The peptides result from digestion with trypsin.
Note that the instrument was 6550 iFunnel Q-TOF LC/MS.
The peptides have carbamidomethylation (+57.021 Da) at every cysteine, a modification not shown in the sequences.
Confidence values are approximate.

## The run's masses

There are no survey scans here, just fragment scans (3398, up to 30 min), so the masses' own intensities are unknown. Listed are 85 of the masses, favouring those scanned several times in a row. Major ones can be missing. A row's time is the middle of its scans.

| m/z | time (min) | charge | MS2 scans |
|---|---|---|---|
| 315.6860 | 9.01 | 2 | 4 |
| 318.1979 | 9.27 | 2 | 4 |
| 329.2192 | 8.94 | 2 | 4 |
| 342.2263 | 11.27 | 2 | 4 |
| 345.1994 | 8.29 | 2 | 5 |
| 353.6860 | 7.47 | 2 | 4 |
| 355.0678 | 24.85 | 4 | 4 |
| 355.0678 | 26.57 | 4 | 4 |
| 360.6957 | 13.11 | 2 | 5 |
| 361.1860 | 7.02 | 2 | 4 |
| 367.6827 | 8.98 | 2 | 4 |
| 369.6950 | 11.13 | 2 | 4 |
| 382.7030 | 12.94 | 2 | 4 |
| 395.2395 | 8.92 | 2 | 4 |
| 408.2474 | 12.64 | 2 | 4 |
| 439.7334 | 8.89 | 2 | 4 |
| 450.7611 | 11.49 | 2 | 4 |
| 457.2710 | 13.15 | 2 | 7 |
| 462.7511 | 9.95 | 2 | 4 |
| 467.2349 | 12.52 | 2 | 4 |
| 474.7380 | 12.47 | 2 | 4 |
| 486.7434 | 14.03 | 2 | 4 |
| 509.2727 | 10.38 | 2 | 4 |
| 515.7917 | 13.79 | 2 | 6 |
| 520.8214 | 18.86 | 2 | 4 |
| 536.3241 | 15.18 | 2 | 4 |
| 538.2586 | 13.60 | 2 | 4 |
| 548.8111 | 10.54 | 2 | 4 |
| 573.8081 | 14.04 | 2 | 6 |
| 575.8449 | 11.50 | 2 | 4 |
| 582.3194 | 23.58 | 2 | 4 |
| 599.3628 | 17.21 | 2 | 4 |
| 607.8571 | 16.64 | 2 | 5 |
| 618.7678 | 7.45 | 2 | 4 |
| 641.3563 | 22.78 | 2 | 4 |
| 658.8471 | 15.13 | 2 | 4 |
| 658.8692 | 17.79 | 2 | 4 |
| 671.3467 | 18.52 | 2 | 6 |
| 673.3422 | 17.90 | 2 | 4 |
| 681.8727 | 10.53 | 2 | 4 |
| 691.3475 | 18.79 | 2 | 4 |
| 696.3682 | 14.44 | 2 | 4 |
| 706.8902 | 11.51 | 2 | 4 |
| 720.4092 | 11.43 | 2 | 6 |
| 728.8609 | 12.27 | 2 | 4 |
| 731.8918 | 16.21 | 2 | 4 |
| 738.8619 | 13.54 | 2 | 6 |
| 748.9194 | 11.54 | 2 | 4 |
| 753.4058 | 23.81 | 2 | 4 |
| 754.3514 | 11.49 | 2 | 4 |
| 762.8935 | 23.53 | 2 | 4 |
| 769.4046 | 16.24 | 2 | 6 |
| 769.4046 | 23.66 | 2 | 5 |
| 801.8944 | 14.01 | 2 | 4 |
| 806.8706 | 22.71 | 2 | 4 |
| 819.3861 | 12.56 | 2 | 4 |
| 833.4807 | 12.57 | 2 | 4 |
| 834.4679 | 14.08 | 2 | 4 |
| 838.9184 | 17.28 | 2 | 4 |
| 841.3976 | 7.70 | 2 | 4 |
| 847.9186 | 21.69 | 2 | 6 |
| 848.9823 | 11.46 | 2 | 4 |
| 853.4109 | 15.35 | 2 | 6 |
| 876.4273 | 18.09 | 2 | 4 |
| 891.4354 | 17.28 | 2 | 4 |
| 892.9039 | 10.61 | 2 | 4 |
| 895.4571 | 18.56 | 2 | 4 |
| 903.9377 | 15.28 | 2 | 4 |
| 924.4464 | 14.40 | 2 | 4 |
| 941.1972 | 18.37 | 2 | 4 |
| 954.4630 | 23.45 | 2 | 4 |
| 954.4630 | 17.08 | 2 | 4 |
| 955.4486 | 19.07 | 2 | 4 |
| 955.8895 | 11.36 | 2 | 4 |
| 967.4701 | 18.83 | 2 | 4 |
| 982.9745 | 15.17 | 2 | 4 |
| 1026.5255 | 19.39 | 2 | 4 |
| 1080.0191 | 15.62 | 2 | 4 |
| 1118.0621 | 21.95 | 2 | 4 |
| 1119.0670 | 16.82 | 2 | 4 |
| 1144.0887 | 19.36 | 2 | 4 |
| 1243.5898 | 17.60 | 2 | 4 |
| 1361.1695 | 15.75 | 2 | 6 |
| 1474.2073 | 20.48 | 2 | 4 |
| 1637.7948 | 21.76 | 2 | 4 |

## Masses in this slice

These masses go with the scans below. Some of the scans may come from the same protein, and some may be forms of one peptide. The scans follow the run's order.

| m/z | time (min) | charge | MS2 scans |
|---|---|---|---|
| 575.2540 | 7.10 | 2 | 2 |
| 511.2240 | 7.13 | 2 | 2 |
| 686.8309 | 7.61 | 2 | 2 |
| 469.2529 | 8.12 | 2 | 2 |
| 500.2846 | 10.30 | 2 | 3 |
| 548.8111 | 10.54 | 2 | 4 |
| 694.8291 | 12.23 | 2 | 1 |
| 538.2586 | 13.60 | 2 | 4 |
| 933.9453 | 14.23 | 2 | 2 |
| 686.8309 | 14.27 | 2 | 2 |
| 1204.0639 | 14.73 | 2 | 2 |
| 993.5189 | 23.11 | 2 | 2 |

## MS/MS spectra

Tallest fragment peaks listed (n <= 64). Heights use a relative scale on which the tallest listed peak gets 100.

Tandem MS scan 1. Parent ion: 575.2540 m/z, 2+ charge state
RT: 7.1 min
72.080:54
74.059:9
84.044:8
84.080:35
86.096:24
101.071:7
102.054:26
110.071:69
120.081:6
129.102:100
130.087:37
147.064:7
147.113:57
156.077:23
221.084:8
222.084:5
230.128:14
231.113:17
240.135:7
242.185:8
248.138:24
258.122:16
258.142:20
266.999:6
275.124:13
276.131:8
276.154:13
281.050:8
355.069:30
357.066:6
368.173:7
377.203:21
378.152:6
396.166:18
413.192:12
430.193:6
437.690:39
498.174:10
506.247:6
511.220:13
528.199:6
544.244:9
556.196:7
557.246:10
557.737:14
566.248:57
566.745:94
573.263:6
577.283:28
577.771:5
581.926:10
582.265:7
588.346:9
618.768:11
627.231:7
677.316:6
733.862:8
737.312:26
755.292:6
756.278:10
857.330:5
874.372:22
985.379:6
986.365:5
Putative peptide: QFHCAETEK
Posterior probability: 0.99
Source protein: 2,3-bisphosphoglycerate-independent phosphoglycerate mutase (ipgm-1, G5EFZ1, Caenorhabditis elegans)
Ion assignments:
129.102 → y(1)-H2O
566.745 → prec-NH3²⁺
110.071 → Imm-H
566.248 → prec-H2O²⁺
147.113 → y(1)
437.690 → y(7)²⁺
130.087 → y(1)-NH3
84.080 → Imm-K-NH3
577.283 → y(5)
737.312 → y(6)
102.054 → Imm-E
248.138 → a(2)
874.372 → y(7)
377.203 → y(3)
258.142 → y(2)-H2O
396.166 → b(3)-NH3
258.122 → b(2)-H2O
276.154 → y(2)
511.220 → y(8)²⁺
413.192 → b(3)
498.174 → internal-HCAE
756.278 → b(6)-NH3
74.059 → Imm-T
84.044 → Imm-E-H2O
276.131 → b(2)
627.231 → b(5)-NH3
556.196 → b(4)-NH3
101.071 → a(1)
120.081 → Imm-F
506.247 → y(4)
755.292 → b(6)-H2O
378.152 → b(6)-H2O²⁺
985.379 → b(8)-H2O
857.330 → b(7)-NH3
986.365 → b(8)-NH3

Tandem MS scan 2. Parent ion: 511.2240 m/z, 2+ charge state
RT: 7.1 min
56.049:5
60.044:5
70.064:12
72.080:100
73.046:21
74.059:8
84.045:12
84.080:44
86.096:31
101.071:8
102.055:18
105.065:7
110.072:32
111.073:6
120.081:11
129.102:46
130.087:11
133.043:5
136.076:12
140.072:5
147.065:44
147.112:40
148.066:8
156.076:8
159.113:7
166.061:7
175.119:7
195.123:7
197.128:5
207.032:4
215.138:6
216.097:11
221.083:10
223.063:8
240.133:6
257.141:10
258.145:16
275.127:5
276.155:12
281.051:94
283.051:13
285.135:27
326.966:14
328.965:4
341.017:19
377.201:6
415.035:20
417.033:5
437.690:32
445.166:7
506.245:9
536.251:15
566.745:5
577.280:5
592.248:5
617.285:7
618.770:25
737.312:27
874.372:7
Against scan 1, this peptide measures about 128.06 Da lighter. Shared peaks include scan 1's y(1), y(2), y(3), y(4), y(5), y(6), y(7) and y(7)²⁺. Moved by the same mass: scan 1's b(3) to 285.135 (b(2) here).
Putative peptide: FHCAETEK
Posterior probability: 0.99
Source protein: 2,3-bisphosphoglycerate-independent phosphoglycerate mutase (ipgm-1, G5EFZ1, Caenorhabditis elegans)
Ion assignments:
129.102 → y(1)-H2O
84.080 → Imm-K-NH3
147.112 → y(1)
110.072 → Imm-H
437.690 → y(7)²⁺
285.135 → b(2)
737.312 → y(6)
102.055 → Imm-E
258.145 → y(2)-H2O
276.155 → y(2)
84.045 → Imm-E-H2O
120.081 → Imm-F
130.087 → y(1)-NH3
257.141 → a(2)
506.245 → y(4)
74.059 → Imm-T
874.372 → y(7)
445.166 → b(3)
377.201 → y(3)
133.043 → Imm-C(cam)
577.280 → y(5)

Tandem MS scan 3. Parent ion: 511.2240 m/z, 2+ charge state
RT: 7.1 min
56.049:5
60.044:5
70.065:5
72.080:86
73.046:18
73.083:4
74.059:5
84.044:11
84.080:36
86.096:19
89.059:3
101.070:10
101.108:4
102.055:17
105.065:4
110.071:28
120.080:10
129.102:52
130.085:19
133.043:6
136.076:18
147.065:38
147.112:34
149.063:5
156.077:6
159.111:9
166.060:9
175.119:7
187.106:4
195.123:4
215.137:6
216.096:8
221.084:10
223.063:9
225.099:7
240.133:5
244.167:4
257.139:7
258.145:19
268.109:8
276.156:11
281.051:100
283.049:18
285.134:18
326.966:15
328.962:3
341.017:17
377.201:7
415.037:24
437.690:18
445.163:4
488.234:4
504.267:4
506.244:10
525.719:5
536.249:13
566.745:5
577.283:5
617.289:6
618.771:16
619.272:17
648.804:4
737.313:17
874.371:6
The same precursor as scan 2 and at about the same time. Shared peaks include that scan's y(1), y(2), y(3), y(4), y(5), y(6), y(7) and y(7)²⁺.
Putative peptide: FHCAETEK
Posterior probability: 0.99
Source protein: 2,3-bisphosphoglycerate-independent phosphoglycerate mutase (ipgm-1, G5EFZ1, Caenorhabditis elegans)
Ion assignments:
129.102 → y(1)-H2O
84.080 → Imm-K-NH3
147.112 → y(1)
110.071 → Imm-H
258.145 → y(2)-H2O
130.085 → y(1)-NH3
437.690 → y(7)²⁺
285.134 → b(2)
737.313 → y(6)
102.055 → Imm-E
276.156 → y(2)
84.044 → Imm-E-H2O
506.244 → y(4)
120.080 → Imm-F
377.201 → y(3)
257.139 → a(2)
133.043 → Imm-C(cam)
874.371 → y(7)
577.283 → y(5)
74.059 → Imm-T
101.108 → Imm-K
488.234 → y(4)-H2O
445.163 → b(3)

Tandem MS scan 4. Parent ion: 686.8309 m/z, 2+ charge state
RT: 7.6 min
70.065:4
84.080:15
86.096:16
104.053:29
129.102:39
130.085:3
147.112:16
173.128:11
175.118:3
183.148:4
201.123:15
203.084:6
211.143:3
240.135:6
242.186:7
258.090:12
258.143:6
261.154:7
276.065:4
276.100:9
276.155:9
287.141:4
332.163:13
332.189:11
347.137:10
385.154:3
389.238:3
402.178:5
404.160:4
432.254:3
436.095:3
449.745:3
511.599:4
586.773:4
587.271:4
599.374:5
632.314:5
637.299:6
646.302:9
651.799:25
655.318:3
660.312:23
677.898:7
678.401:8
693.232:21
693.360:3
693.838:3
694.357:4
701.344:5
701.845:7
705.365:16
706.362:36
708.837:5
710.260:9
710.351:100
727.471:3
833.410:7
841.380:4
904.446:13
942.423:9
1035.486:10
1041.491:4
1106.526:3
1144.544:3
Putative peptide: SLMVTADHGNAEK
Posterior probability: 0.99
Source protein: 2,3-bisphosphoglycerate-independent phosphoglycerate mutase (ipgm-1, G5EFZ1, Caenorhabditis elegans)
Ion assignments:
129.102 → y(1)-H2O
104.053 → Imm-M
86.096 → Imm-L/I
147.112 → y(1)
84.080 → Imm-K-NH3
201.123 → b(2)
332.163 → b(3)
173.128 → a(2)
276.155 → y(2)
942.423 → y(9)
637.299 → y(6)-H2O
258.143 → y(2)-H2O
587.271 → y(11)²⁺ isotope
1041.491 → y(10)
841.380 → y(8)
586.773 → y(11)²⁺
655.318 → y(6)
130.085 → y(1)-NH3

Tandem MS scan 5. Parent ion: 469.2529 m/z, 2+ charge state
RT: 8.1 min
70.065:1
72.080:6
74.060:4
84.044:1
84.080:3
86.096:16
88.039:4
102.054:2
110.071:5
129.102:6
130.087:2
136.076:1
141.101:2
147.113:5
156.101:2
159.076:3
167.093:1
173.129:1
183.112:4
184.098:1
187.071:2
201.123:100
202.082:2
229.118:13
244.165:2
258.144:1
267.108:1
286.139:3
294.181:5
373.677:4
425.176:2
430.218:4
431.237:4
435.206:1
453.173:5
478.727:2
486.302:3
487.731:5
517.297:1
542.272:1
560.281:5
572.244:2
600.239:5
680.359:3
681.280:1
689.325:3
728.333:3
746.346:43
Putative peptide: TGVYEAAVK
Posterior probability: 0.65
Source protein: 2,3-bisphosphoglycerate-independent phosphoglycerate mutase (ipgm-1, G5EFZ1, Caenorhabditis elegans), if the peptide is right
Ion assignments:
72.080 → Imm-V
129.102 → y(1)-H2O
147.113 → y(1)
74.060 → a(1)
159.076 → b(2)
84.080 → Imm-K-NH3
680.359 → y(6)
102.054 → Imm-E
130.087 → y(1)-NH3
136.076 → Imm-Y
517.297 → y(5)
258.144 → b(3)
84.044 → Imm-E-H2O

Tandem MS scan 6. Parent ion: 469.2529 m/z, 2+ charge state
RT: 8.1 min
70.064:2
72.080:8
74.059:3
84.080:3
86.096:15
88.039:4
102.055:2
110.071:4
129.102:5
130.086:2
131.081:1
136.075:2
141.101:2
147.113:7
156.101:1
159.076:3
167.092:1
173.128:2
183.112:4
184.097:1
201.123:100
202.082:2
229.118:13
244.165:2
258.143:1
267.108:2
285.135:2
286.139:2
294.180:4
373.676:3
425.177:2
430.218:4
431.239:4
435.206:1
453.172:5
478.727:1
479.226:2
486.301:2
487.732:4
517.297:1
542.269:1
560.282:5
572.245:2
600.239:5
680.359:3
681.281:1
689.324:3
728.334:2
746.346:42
Putative peptide: TGVYEAAVK
Posterior probability: 0.65
Source protein: 2,3-bisphosphoglycerate-independent phosphoglycerate mutase (ipgm-1, G5EFZ1, Caenorhabditis elegans), if the peptide is right
Ion assignments:
72.080 → Imm-V
147.113 → y(1)
129.102 → y(1)-H2O
159.076 → b(2)
74.059 → a(1)
680.359 → y(6)
84.080 → Imm-K-NH3
130.086 → y(1)-NH3
102.055 → Imm-E
136.075 → Imm-Y
131.081 → a(2)
517.297 → y(5)
258.143 → b(3)

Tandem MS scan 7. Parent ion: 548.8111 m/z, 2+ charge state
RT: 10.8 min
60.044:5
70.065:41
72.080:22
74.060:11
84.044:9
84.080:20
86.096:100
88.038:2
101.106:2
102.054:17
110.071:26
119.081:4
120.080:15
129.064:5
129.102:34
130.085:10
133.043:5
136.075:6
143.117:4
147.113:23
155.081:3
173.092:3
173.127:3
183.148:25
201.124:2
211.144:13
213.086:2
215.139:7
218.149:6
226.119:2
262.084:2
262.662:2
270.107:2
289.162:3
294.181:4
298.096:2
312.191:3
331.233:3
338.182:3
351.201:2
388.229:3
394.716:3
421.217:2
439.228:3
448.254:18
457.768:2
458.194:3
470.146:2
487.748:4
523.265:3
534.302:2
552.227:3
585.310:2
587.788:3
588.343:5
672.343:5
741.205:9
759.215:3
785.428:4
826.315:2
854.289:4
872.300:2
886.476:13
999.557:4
Putative peptide: PLTLSHPGFK
Posterior probability: 0.99
Source protein: 2,3-bisphosphoglycerate-independent phosphoglycerate mutase (ipgm-1, G5EFZ1, Caenorhabditis elegans)
Ion assignments:
86.096 → Imm-L/I
70.065 → Imm-P
129.102 → y(1)-H2O
110.071 → Imm-H
183.148 → a(2)
147.113 → y(1)
84.080 → Imm-K-NH3
448.254 → y(4)
120.080 → Imm-F
886.476 → y(8)
211.144 → b(2)
74.060 → Imm-T
130.085 → y(1)-NH3
215.139 → internal-LT
672.343 → y(6)
60.044 → Imm-S
999.557 → y(9)
294.181 → y(2)
785.428 → y(7)
155.081 → internal-PG
312.191 → b(3)
439.228 → internal-TLSH
173.127 → internal-LS-CO
338.182 → internal-LSH
351.201 → y(3)
201.124 → internal-LS
101.106 → Imm-K
585.310 → y(5)

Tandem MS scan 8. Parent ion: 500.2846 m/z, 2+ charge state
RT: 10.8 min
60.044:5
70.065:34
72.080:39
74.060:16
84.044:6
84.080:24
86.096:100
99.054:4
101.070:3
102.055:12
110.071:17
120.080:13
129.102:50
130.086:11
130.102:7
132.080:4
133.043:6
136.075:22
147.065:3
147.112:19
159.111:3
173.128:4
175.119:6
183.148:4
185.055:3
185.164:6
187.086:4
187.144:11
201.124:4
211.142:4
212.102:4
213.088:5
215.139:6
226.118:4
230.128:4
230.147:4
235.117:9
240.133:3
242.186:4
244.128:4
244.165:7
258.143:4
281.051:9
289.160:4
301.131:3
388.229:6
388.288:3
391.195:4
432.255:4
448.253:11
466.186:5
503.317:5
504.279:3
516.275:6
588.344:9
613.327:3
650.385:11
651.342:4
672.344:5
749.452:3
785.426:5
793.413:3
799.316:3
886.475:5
Relative to scan 7, this peptide measures about 97.05 Da lighter. Shared peaks include that scan's y(1), y(4), y(6), y(7) and y(8). Shifted by that mass: scan 7's b(3) to 215.139 (b(2) here).
Putative peptide: LTLSHPGFK
Posterior probability: 0.75
Source protein: 2,3-bisphosphoglycerate-independent phosphoglycerate mutase (ipgm-1, G5EFZ1, Caenorhabditis elegans), if the peptide is right
Ion assignments:
86.096 → Imm-L/I
129.102 → y(1)-H2O
70.065 → Imm-P
84.080 → Imm-K-NH3
147.112 → y(1)
110.071 → Imm-H
74.060 → Imm-T
120.080 → Imm-F
187.144 → a(2)
448.253 → y(4)
130.086 → y(1)-NH3
215.139 → b(2)
672.344 → y(6)
60.044 → Imm-S
785.426 → y(7)
886.475 → y(8)

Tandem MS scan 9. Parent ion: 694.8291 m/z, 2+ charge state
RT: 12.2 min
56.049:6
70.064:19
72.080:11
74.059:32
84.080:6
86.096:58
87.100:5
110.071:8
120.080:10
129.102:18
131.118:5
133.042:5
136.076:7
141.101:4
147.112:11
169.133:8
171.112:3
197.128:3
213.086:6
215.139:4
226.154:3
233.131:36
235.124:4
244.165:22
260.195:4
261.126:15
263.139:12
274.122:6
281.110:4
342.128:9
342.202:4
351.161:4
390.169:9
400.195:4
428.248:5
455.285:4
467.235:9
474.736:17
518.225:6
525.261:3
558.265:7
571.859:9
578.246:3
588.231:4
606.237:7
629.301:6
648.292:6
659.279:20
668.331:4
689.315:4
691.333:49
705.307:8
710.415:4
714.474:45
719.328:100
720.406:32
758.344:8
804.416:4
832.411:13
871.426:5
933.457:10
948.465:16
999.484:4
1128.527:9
Putative peptide: M[+15.9949]IEQLEAGTHPF
Posterior probability: 0.98
Source protein: 2,3-bisphosphoglycerate-independent phosphoglycerate mutase (ipgm-1, G5EFZ1, Caenorhabditis elegans)
Ion assignments:
86.096 → Imm-L/I
233.131 → a(2)
74.059 → Imm-T
70.064 → Imm-P
261.126 → b(2)
263.139 → y(2)
120.080 → Imm-F
390.169 → b(3)
1128.527 → y(10)
110.071 → Imm-H
758.344 → y(7)
558.265 → y(5)
629.301 → y(6)
518.225 → b(4)
87.100 → Imm-L/I isotope
871.426 → y(8)
400.195 → y(3)
999.484 → y(9)
197.128 → b(2)-CH4SO

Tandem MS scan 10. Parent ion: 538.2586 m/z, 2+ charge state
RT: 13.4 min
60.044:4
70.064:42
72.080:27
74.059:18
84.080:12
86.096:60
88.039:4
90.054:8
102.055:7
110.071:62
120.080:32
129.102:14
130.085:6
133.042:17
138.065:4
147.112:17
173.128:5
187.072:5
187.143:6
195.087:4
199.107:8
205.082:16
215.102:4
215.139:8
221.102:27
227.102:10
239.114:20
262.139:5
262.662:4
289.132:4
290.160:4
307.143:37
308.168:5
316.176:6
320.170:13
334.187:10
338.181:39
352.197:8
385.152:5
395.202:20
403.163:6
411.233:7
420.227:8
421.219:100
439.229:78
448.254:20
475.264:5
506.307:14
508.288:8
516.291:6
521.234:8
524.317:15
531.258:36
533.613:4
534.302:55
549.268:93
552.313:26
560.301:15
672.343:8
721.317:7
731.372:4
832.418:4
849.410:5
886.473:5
Putative peptide: PEMSAAGVADK
Posterior probability: 0.65
Source protein: 2,3-bisphosphoglycerate-independent phosphoglycerate mutase (ipgm-1, G5EFZ1, Caenorhabditis elegans), if the peptide is right
Ion assignments:
70.064 → Imm-P
72.080 → Imm-V
147.112 → y(1)
560.301 → y(6)
129.102 → y(1)-H2O
84.080 → Imm-K-NH3
227.102 → b(2)
199.107 → a(2)
102.055 → Imm-E
130.085 → y(1)-NH3
316.176 → y(7)²⁺
849.410 → y(9)
262.139 → y(2)
88.039 → Imm-D
60.044 → Imm-S

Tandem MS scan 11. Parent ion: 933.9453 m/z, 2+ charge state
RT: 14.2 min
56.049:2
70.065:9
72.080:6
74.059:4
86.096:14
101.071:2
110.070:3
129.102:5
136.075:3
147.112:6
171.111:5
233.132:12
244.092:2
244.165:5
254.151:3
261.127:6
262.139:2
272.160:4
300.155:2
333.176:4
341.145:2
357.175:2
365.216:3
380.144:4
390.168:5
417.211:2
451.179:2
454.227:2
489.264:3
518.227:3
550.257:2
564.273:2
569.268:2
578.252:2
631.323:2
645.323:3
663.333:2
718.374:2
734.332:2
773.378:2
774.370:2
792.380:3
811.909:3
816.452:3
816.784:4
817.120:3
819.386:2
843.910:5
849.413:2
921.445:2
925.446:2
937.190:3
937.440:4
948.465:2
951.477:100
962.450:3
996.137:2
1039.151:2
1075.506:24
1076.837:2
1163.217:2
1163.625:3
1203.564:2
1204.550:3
Putative peptide: VATYDLQ[+0.9840]PEMSAAGVADK
Posterior probability: 0.75
Other possibilities: VATYDLQPEMSAAGVADK isolated at M+1 0.25
Either deamidation, or the instrument picked a heavier isotope.
Source protein: 2,3-bisphosphoglycerate-independent phosphoglycerate mutase (ipgm-1, G5EFZ1, Caenorhabditis elegans)
Ion assignments (first sequence):
1075.506 → y(11)
86.096 → Imm-L/I
70.065 → Imm-P
72.080 → Imm-V
147.112 → y(1)
129.102 → y(1)-H2O
244.165 → a(3)
171.111 → b(2)
380.144 → internal-TYD
74.059 → Imm-T
333.176 → y(3)
272.160 → b(3)
1204.550 → y(12)
254.151 → b(3)-H2O
792.380 → b(7)
136.075 → Imm-Y
645.323 → b(6)-H2O
489.264 → y(5)
663.333 → b(6)
774.370 → b(7)-H2O
451.179 → internal-ATYD
849.413 → y(9)
262.139 → y(2)
417.211 → b(4)-H2O
718.374 → y(8)

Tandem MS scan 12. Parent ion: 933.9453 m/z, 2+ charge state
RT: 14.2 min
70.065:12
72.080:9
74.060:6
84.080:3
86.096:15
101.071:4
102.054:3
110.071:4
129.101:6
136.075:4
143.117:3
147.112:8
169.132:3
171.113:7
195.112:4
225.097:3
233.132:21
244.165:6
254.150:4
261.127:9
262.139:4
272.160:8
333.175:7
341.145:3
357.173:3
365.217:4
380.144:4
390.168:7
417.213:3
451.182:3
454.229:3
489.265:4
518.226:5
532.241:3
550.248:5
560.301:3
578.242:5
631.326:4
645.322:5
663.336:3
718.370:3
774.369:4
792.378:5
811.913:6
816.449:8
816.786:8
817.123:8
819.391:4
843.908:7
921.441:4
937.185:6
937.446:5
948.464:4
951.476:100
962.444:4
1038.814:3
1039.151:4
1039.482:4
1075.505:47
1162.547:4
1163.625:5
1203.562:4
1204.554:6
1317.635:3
Putative peptide: VATYDLQ[+0.9840]PEMSAAGVADK
Posterior probability: 0.99
Source protein: 2,3-bisphosphoglycerate-independent phosphoglycerate mutase (ipgm-1, G5EFZ1, Caenorhabditis elegans)
Ion assignments:
1075.505 → y(11)
86.096 → Imm-L/I
70.065 → Imm-P
72.080 → Imm-V
272.160 → b(3)
147.112 → y(1)
333.175 → y(3)
171.113 → b(2)
1204.554 → y(12)
244.165 → a(3)
129.101 → y(1)-H2O
74.060 → Imm-T
550.248 → b(5)
645.322 → b(6)-H2O
792.378 → b(7)
136.075 → Imm-Y
262.139 → y(2)
489.265 → y(5)
380.144 → internal-TYD
254.150 → b(3)-H2O
774.369 → b(7)-H2O
663.336 → b(6)
143.117 → a(2)
532.241 → b(5)-H2O
84.080 → Imm-K-NH3
718.370 → y(8)
102.054 → Imm-E
1317.635 → y(13)
560.301 → y(6)
417.213 → b(4)-H2O
451.182 → internal-ATYD

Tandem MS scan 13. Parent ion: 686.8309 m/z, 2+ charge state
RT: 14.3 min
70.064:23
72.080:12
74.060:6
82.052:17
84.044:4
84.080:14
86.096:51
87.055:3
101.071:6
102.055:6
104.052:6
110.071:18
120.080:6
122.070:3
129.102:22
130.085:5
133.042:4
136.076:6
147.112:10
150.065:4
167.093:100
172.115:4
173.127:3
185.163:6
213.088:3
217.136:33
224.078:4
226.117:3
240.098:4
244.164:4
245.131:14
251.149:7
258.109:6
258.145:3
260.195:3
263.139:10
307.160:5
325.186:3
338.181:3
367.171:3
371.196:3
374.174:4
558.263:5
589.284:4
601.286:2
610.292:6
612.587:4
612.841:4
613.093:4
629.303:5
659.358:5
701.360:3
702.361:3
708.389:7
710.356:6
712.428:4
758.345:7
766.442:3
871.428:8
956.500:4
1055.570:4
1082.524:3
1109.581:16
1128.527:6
Compared with scan 9, the neutral mass is about 16.00 Da lighter. The peaks in common include scan 9's y(2), y(5), y(6), y(7), y(8) and y(10). Shifted by that mass: that scan's b(2) to 245.131, b(3) to 374.174.
Putative peptide: MIEQLEAGTHPF
Posterior probability: 0.90
Source protein: 2,3-bisphosphoglycerate-independent phosphoglycerate mutase (ipgm-1, G5EFZ1, Caenorhabditis elegans)
Ion assignments:
86.096 → Imm-L/I
217.136 → a(2)
70.064 → Imm-P
110.071 → Imm-H
245.131 → b(2)
263.139 → y(2)
871.428 → y(8)
758.345 → y(7)
258.109 → internal-EAG
104.052 → Imm-M
74.060 → Imm-T
101.071 → Imm-Q
1128.527 → y(10)
102.055 → Imm-E
120.080 → Imm-F
558.263 → y(5)
629.303 → y(6)
240.098 → internal-EAG-H2O
84.044 → Imm-E-H2O
374.174 → b(3)
367.171 → internal-AGTH

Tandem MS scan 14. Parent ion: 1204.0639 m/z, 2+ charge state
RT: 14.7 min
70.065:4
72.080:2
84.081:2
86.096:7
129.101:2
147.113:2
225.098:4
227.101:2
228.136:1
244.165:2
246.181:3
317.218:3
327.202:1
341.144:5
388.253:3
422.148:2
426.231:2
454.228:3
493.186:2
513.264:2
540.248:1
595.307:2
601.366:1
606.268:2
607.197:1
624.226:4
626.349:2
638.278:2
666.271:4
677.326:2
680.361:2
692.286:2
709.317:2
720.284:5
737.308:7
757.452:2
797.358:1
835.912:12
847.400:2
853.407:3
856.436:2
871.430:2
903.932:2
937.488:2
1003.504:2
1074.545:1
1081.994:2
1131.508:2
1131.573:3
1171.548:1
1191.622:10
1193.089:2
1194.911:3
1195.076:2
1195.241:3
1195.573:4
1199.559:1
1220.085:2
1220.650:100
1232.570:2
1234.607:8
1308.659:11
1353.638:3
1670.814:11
Putative peptide: IMCNFAPPDMVGHTGVYEAAVK
Posterior probability: 0.99
Source protein: 2,3-bisphosphoglycerate-independent phosphoglycerate mutase (ipgm-1, G5EFZ1, Caenorhabditis elegans)
Ion assignments:
835.912 → y(16)²⁺
1670.814 → y(16)
86.096 → Imm-L/I
737.308 → b(6)
720.284 → b(6)-NH3
666.271 → b(5)
70.065 → Imm-P
388.253 → y(4)
317.218 → y(3)
246.181 → y(2)
1131.573 → y(11)
147.113 → y(1)
422.148 → internal-CNF
709.317 → a(6)
493.186 → internal-CNFA
129.101 → y(1)-H2O
84.081 → Imm-K-NH3
72.080 → Imm-V
1081.994 → y(20)²⁺
638.278 → a(5)
871.430 → y(17)²⁺
680.361 → y(6)
937.488 → y(9)
540.248 → internal-PPDMV
1074.545 → y(10)

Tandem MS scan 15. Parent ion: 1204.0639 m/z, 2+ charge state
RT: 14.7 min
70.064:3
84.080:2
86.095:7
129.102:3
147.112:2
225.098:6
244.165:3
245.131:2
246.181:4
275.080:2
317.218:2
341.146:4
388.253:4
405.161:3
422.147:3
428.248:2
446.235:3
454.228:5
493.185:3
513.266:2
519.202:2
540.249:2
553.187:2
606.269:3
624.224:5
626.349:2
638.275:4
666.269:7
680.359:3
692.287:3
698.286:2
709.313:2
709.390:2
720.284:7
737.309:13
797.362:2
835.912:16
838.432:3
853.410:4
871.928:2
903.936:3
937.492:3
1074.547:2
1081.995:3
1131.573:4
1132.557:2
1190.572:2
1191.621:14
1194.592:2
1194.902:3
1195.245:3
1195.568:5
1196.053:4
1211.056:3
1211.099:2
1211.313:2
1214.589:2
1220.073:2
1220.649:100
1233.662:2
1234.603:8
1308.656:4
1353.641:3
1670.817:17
The same precursor as scan 14 and at about the same time. Shared peaks include that scan's y(4), y(6), y(9), y(10), y(11), y(16), y(16)²⁺ and y(20)²⁺.
Putative peptide: IMCNFAPPDMVGHTGVYEAAVK
Posterior probability: 0.99
Source protein: 2,3-bisphosphoglycerate-independent phosphoglycerate mutase (ipgm-1, G5EFZ1, Caenorhabditis elegans)
Ion assignments:
1670.817 → y(16)
835.912 → y(16)²⁺
737.309 → b(6)
86.095 → Imm-L/I
720.284 → b(6)-NH3
666.269 → b(5)
246.181 → y(2)
388.253 → y(4)
1131.573 → y(11)
638.275 → a(5)
680.359 → y(6)
493.185 → internal-CNFA
70.064 → Imm-P
422.147 → internal-CNF
1081.995 → y(20)²⁺
129.102 → y(1)-H2O
937.492 → y(9)
405.161 → b(3)
709.313 → a(6)
147.112 → y(1)
317.218 → y(3)
553.187 → internal-MCNF
540.249 → internal-PPDMV
1074.547 → y(10)
245.131 → b(2)
519.202 → b(4)
84.080 → Imm-K-NH3

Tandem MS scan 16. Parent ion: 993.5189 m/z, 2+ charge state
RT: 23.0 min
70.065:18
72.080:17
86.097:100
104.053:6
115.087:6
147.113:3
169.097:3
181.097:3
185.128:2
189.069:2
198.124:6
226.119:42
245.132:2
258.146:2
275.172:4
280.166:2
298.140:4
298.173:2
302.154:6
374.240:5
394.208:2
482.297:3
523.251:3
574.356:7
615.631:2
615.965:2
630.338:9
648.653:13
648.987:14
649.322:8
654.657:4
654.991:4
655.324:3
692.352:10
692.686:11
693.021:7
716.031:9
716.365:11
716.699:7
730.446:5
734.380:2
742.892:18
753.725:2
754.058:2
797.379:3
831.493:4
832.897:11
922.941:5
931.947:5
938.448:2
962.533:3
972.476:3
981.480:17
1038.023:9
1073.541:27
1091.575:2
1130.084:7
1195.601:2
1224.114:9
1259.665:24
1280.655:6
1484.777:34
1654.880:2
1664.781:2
Putative peptide: AIM[+15.9949]GLPQPAEMTGVSIVQK
Posterior probability: 0.99
Source protein: 2,3-bisphosphoglycerate-independent phosphoglycerate mutase (ipgm-1, G5EFZ1, Caenorhabditis elegans)
Ion assignments:
86.097 → Imm-L/I
226.119 → internal-PQ
1484.777 → y(14)
1259.665 → y(12)
742.892 → y(14)²⁺
70.065 → Imm-P
72.080 → Imm-V
630.338 → y(12)²⁺
574.356 → y(5)
104.053 → Imm-M
198.124 → internal-PQ-CO
374.240 → y(3)
730.446 → y(7)
831.493 → y(8)
275.172 → y(2)
298.140 → internal-PAE
962.533 → y(9)
147.113 → y(1)
523.251 → internal-PQPAE
169.097 → internal-PA
1091.575 → y(10)
394.208 → internal-PQPA
258.146 → y(2)-NH3
1654.880 → y(16)
185.128 → b(2)
734.380 → y(14)-NH3²⁺

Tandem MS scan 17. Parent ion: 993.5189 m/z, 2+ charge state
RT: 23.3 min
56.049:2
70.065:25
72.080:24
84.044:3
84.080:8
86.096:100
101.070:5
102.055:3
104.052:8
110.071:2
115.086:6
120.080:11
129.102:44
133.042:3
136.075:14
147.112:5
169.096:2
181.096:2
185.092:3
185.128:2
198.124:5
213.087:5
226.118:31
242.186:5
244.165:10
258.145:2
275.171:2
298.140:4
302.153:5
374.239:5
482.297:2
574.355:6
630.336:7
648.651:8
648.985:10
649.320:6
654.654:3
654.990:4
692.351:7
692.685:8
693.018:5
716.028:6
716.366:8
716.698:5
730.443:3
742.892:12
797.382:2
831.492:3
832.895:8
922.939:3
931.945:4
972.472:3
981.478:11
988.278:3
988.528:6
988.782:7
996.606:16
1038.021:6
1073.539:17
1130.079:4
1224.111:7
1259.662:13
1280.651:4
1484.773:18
The same precursor as scan 16 and at about the same time. The peaks in common include that scan's y(3), y(5), y(7), y(8), y(12), y(12)²⁺, y(14) and y(14)²⁺.
Putative peptide: AIM[+15.9949]GLPQPAEMTGVSIVQK
Posterior probability: 0.99
Source protein: 2,3-bisphosphoglycerate-independent phosphoglycerate mutase (ipgm-1, G5EFZ1, Caenorhabditis elegans)
Ion assignments:
86.096 → Imm-L/I
129.102 → y(1)-H2O
226.118 → internal-PQ
70.065 → Imm-P
72.080 → Imm-V
1484.773 → y(14)
1259.662 → y(12)
742.892 → y(14)²⁺
104.052 → Imm-M
84.080 → Imm-K-NH3
630.336 → y(12)²⁺
574.355 → y(5)
101.070 → Imm-Q
198.124 → internal-PQ-CO
147.112 → y(1)
374.239 → y(3)
298.140 → internal-PAE
730.443 → y(7)
831.492 → y(8)
84.044 → Imm-E-H2O
102.055 → Imm-E
275.171 → y(2)
185.128 → b(2)
169.096 → internal-PA
258.145 → y(2)-NH3

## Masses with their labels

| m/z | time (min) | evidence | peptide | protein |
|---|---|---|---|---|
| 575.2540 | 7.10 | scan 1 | QFHCAETEK | ipgm-1 |
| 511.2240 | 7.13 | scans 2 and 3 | FHCAETEK | ipgm-1 |
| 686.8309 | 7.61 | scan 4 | SLMVTADHGNAEK | ipgm-1 |
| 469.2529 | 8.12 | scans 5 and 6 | TGVYEAAVK (uncertain) | ipgm-1, if the peptide is right |
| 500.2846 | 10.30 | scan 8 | LTLSHPGFK (uncertain) | ipgm-1, if the peptide is right |
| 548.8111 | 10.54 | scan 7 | PLTLSHPGFK | ipgm-1 |
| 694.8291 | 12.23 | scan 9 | M[+15.9949]IEQLEAGTHPF | ipgm-1 |
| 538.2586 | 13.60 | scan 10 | PEMSAAGVADK (uncertain) | ipgm-1, if the peptide is right |
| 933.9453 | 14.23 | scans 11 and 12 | VATYDLQ[+0.9840]PEMSAAGVADK | ipgm-1 |
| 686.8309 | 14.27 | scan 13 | MIEQLEAGTHPF | ipgm-1 |
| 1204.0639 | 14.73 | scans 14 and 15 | IMCNFAPPDMVGHTGVYEAAVK | ipgm-1 |
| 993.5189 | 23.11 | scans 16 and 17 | AIM[+15.9949]GLPQPAEMTGVSIVQK | ipgm-1 |

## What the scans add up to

- Scans 1, 2, 3, 4, 7, 9, 11, 12, 13, 14, 15, 16 and 17: 8 peptides of 2,3-bisphosphoglycerate-independent phosphoglycerate mutase (ipgm-1, G5EFZ1, Caenorhabditis elegans). These scans cover residues 351-359, 388-439, 461-473, 491-500 and 520-538 of its 539 residues. Scans 5, 6, 8 and 10 may belong here too.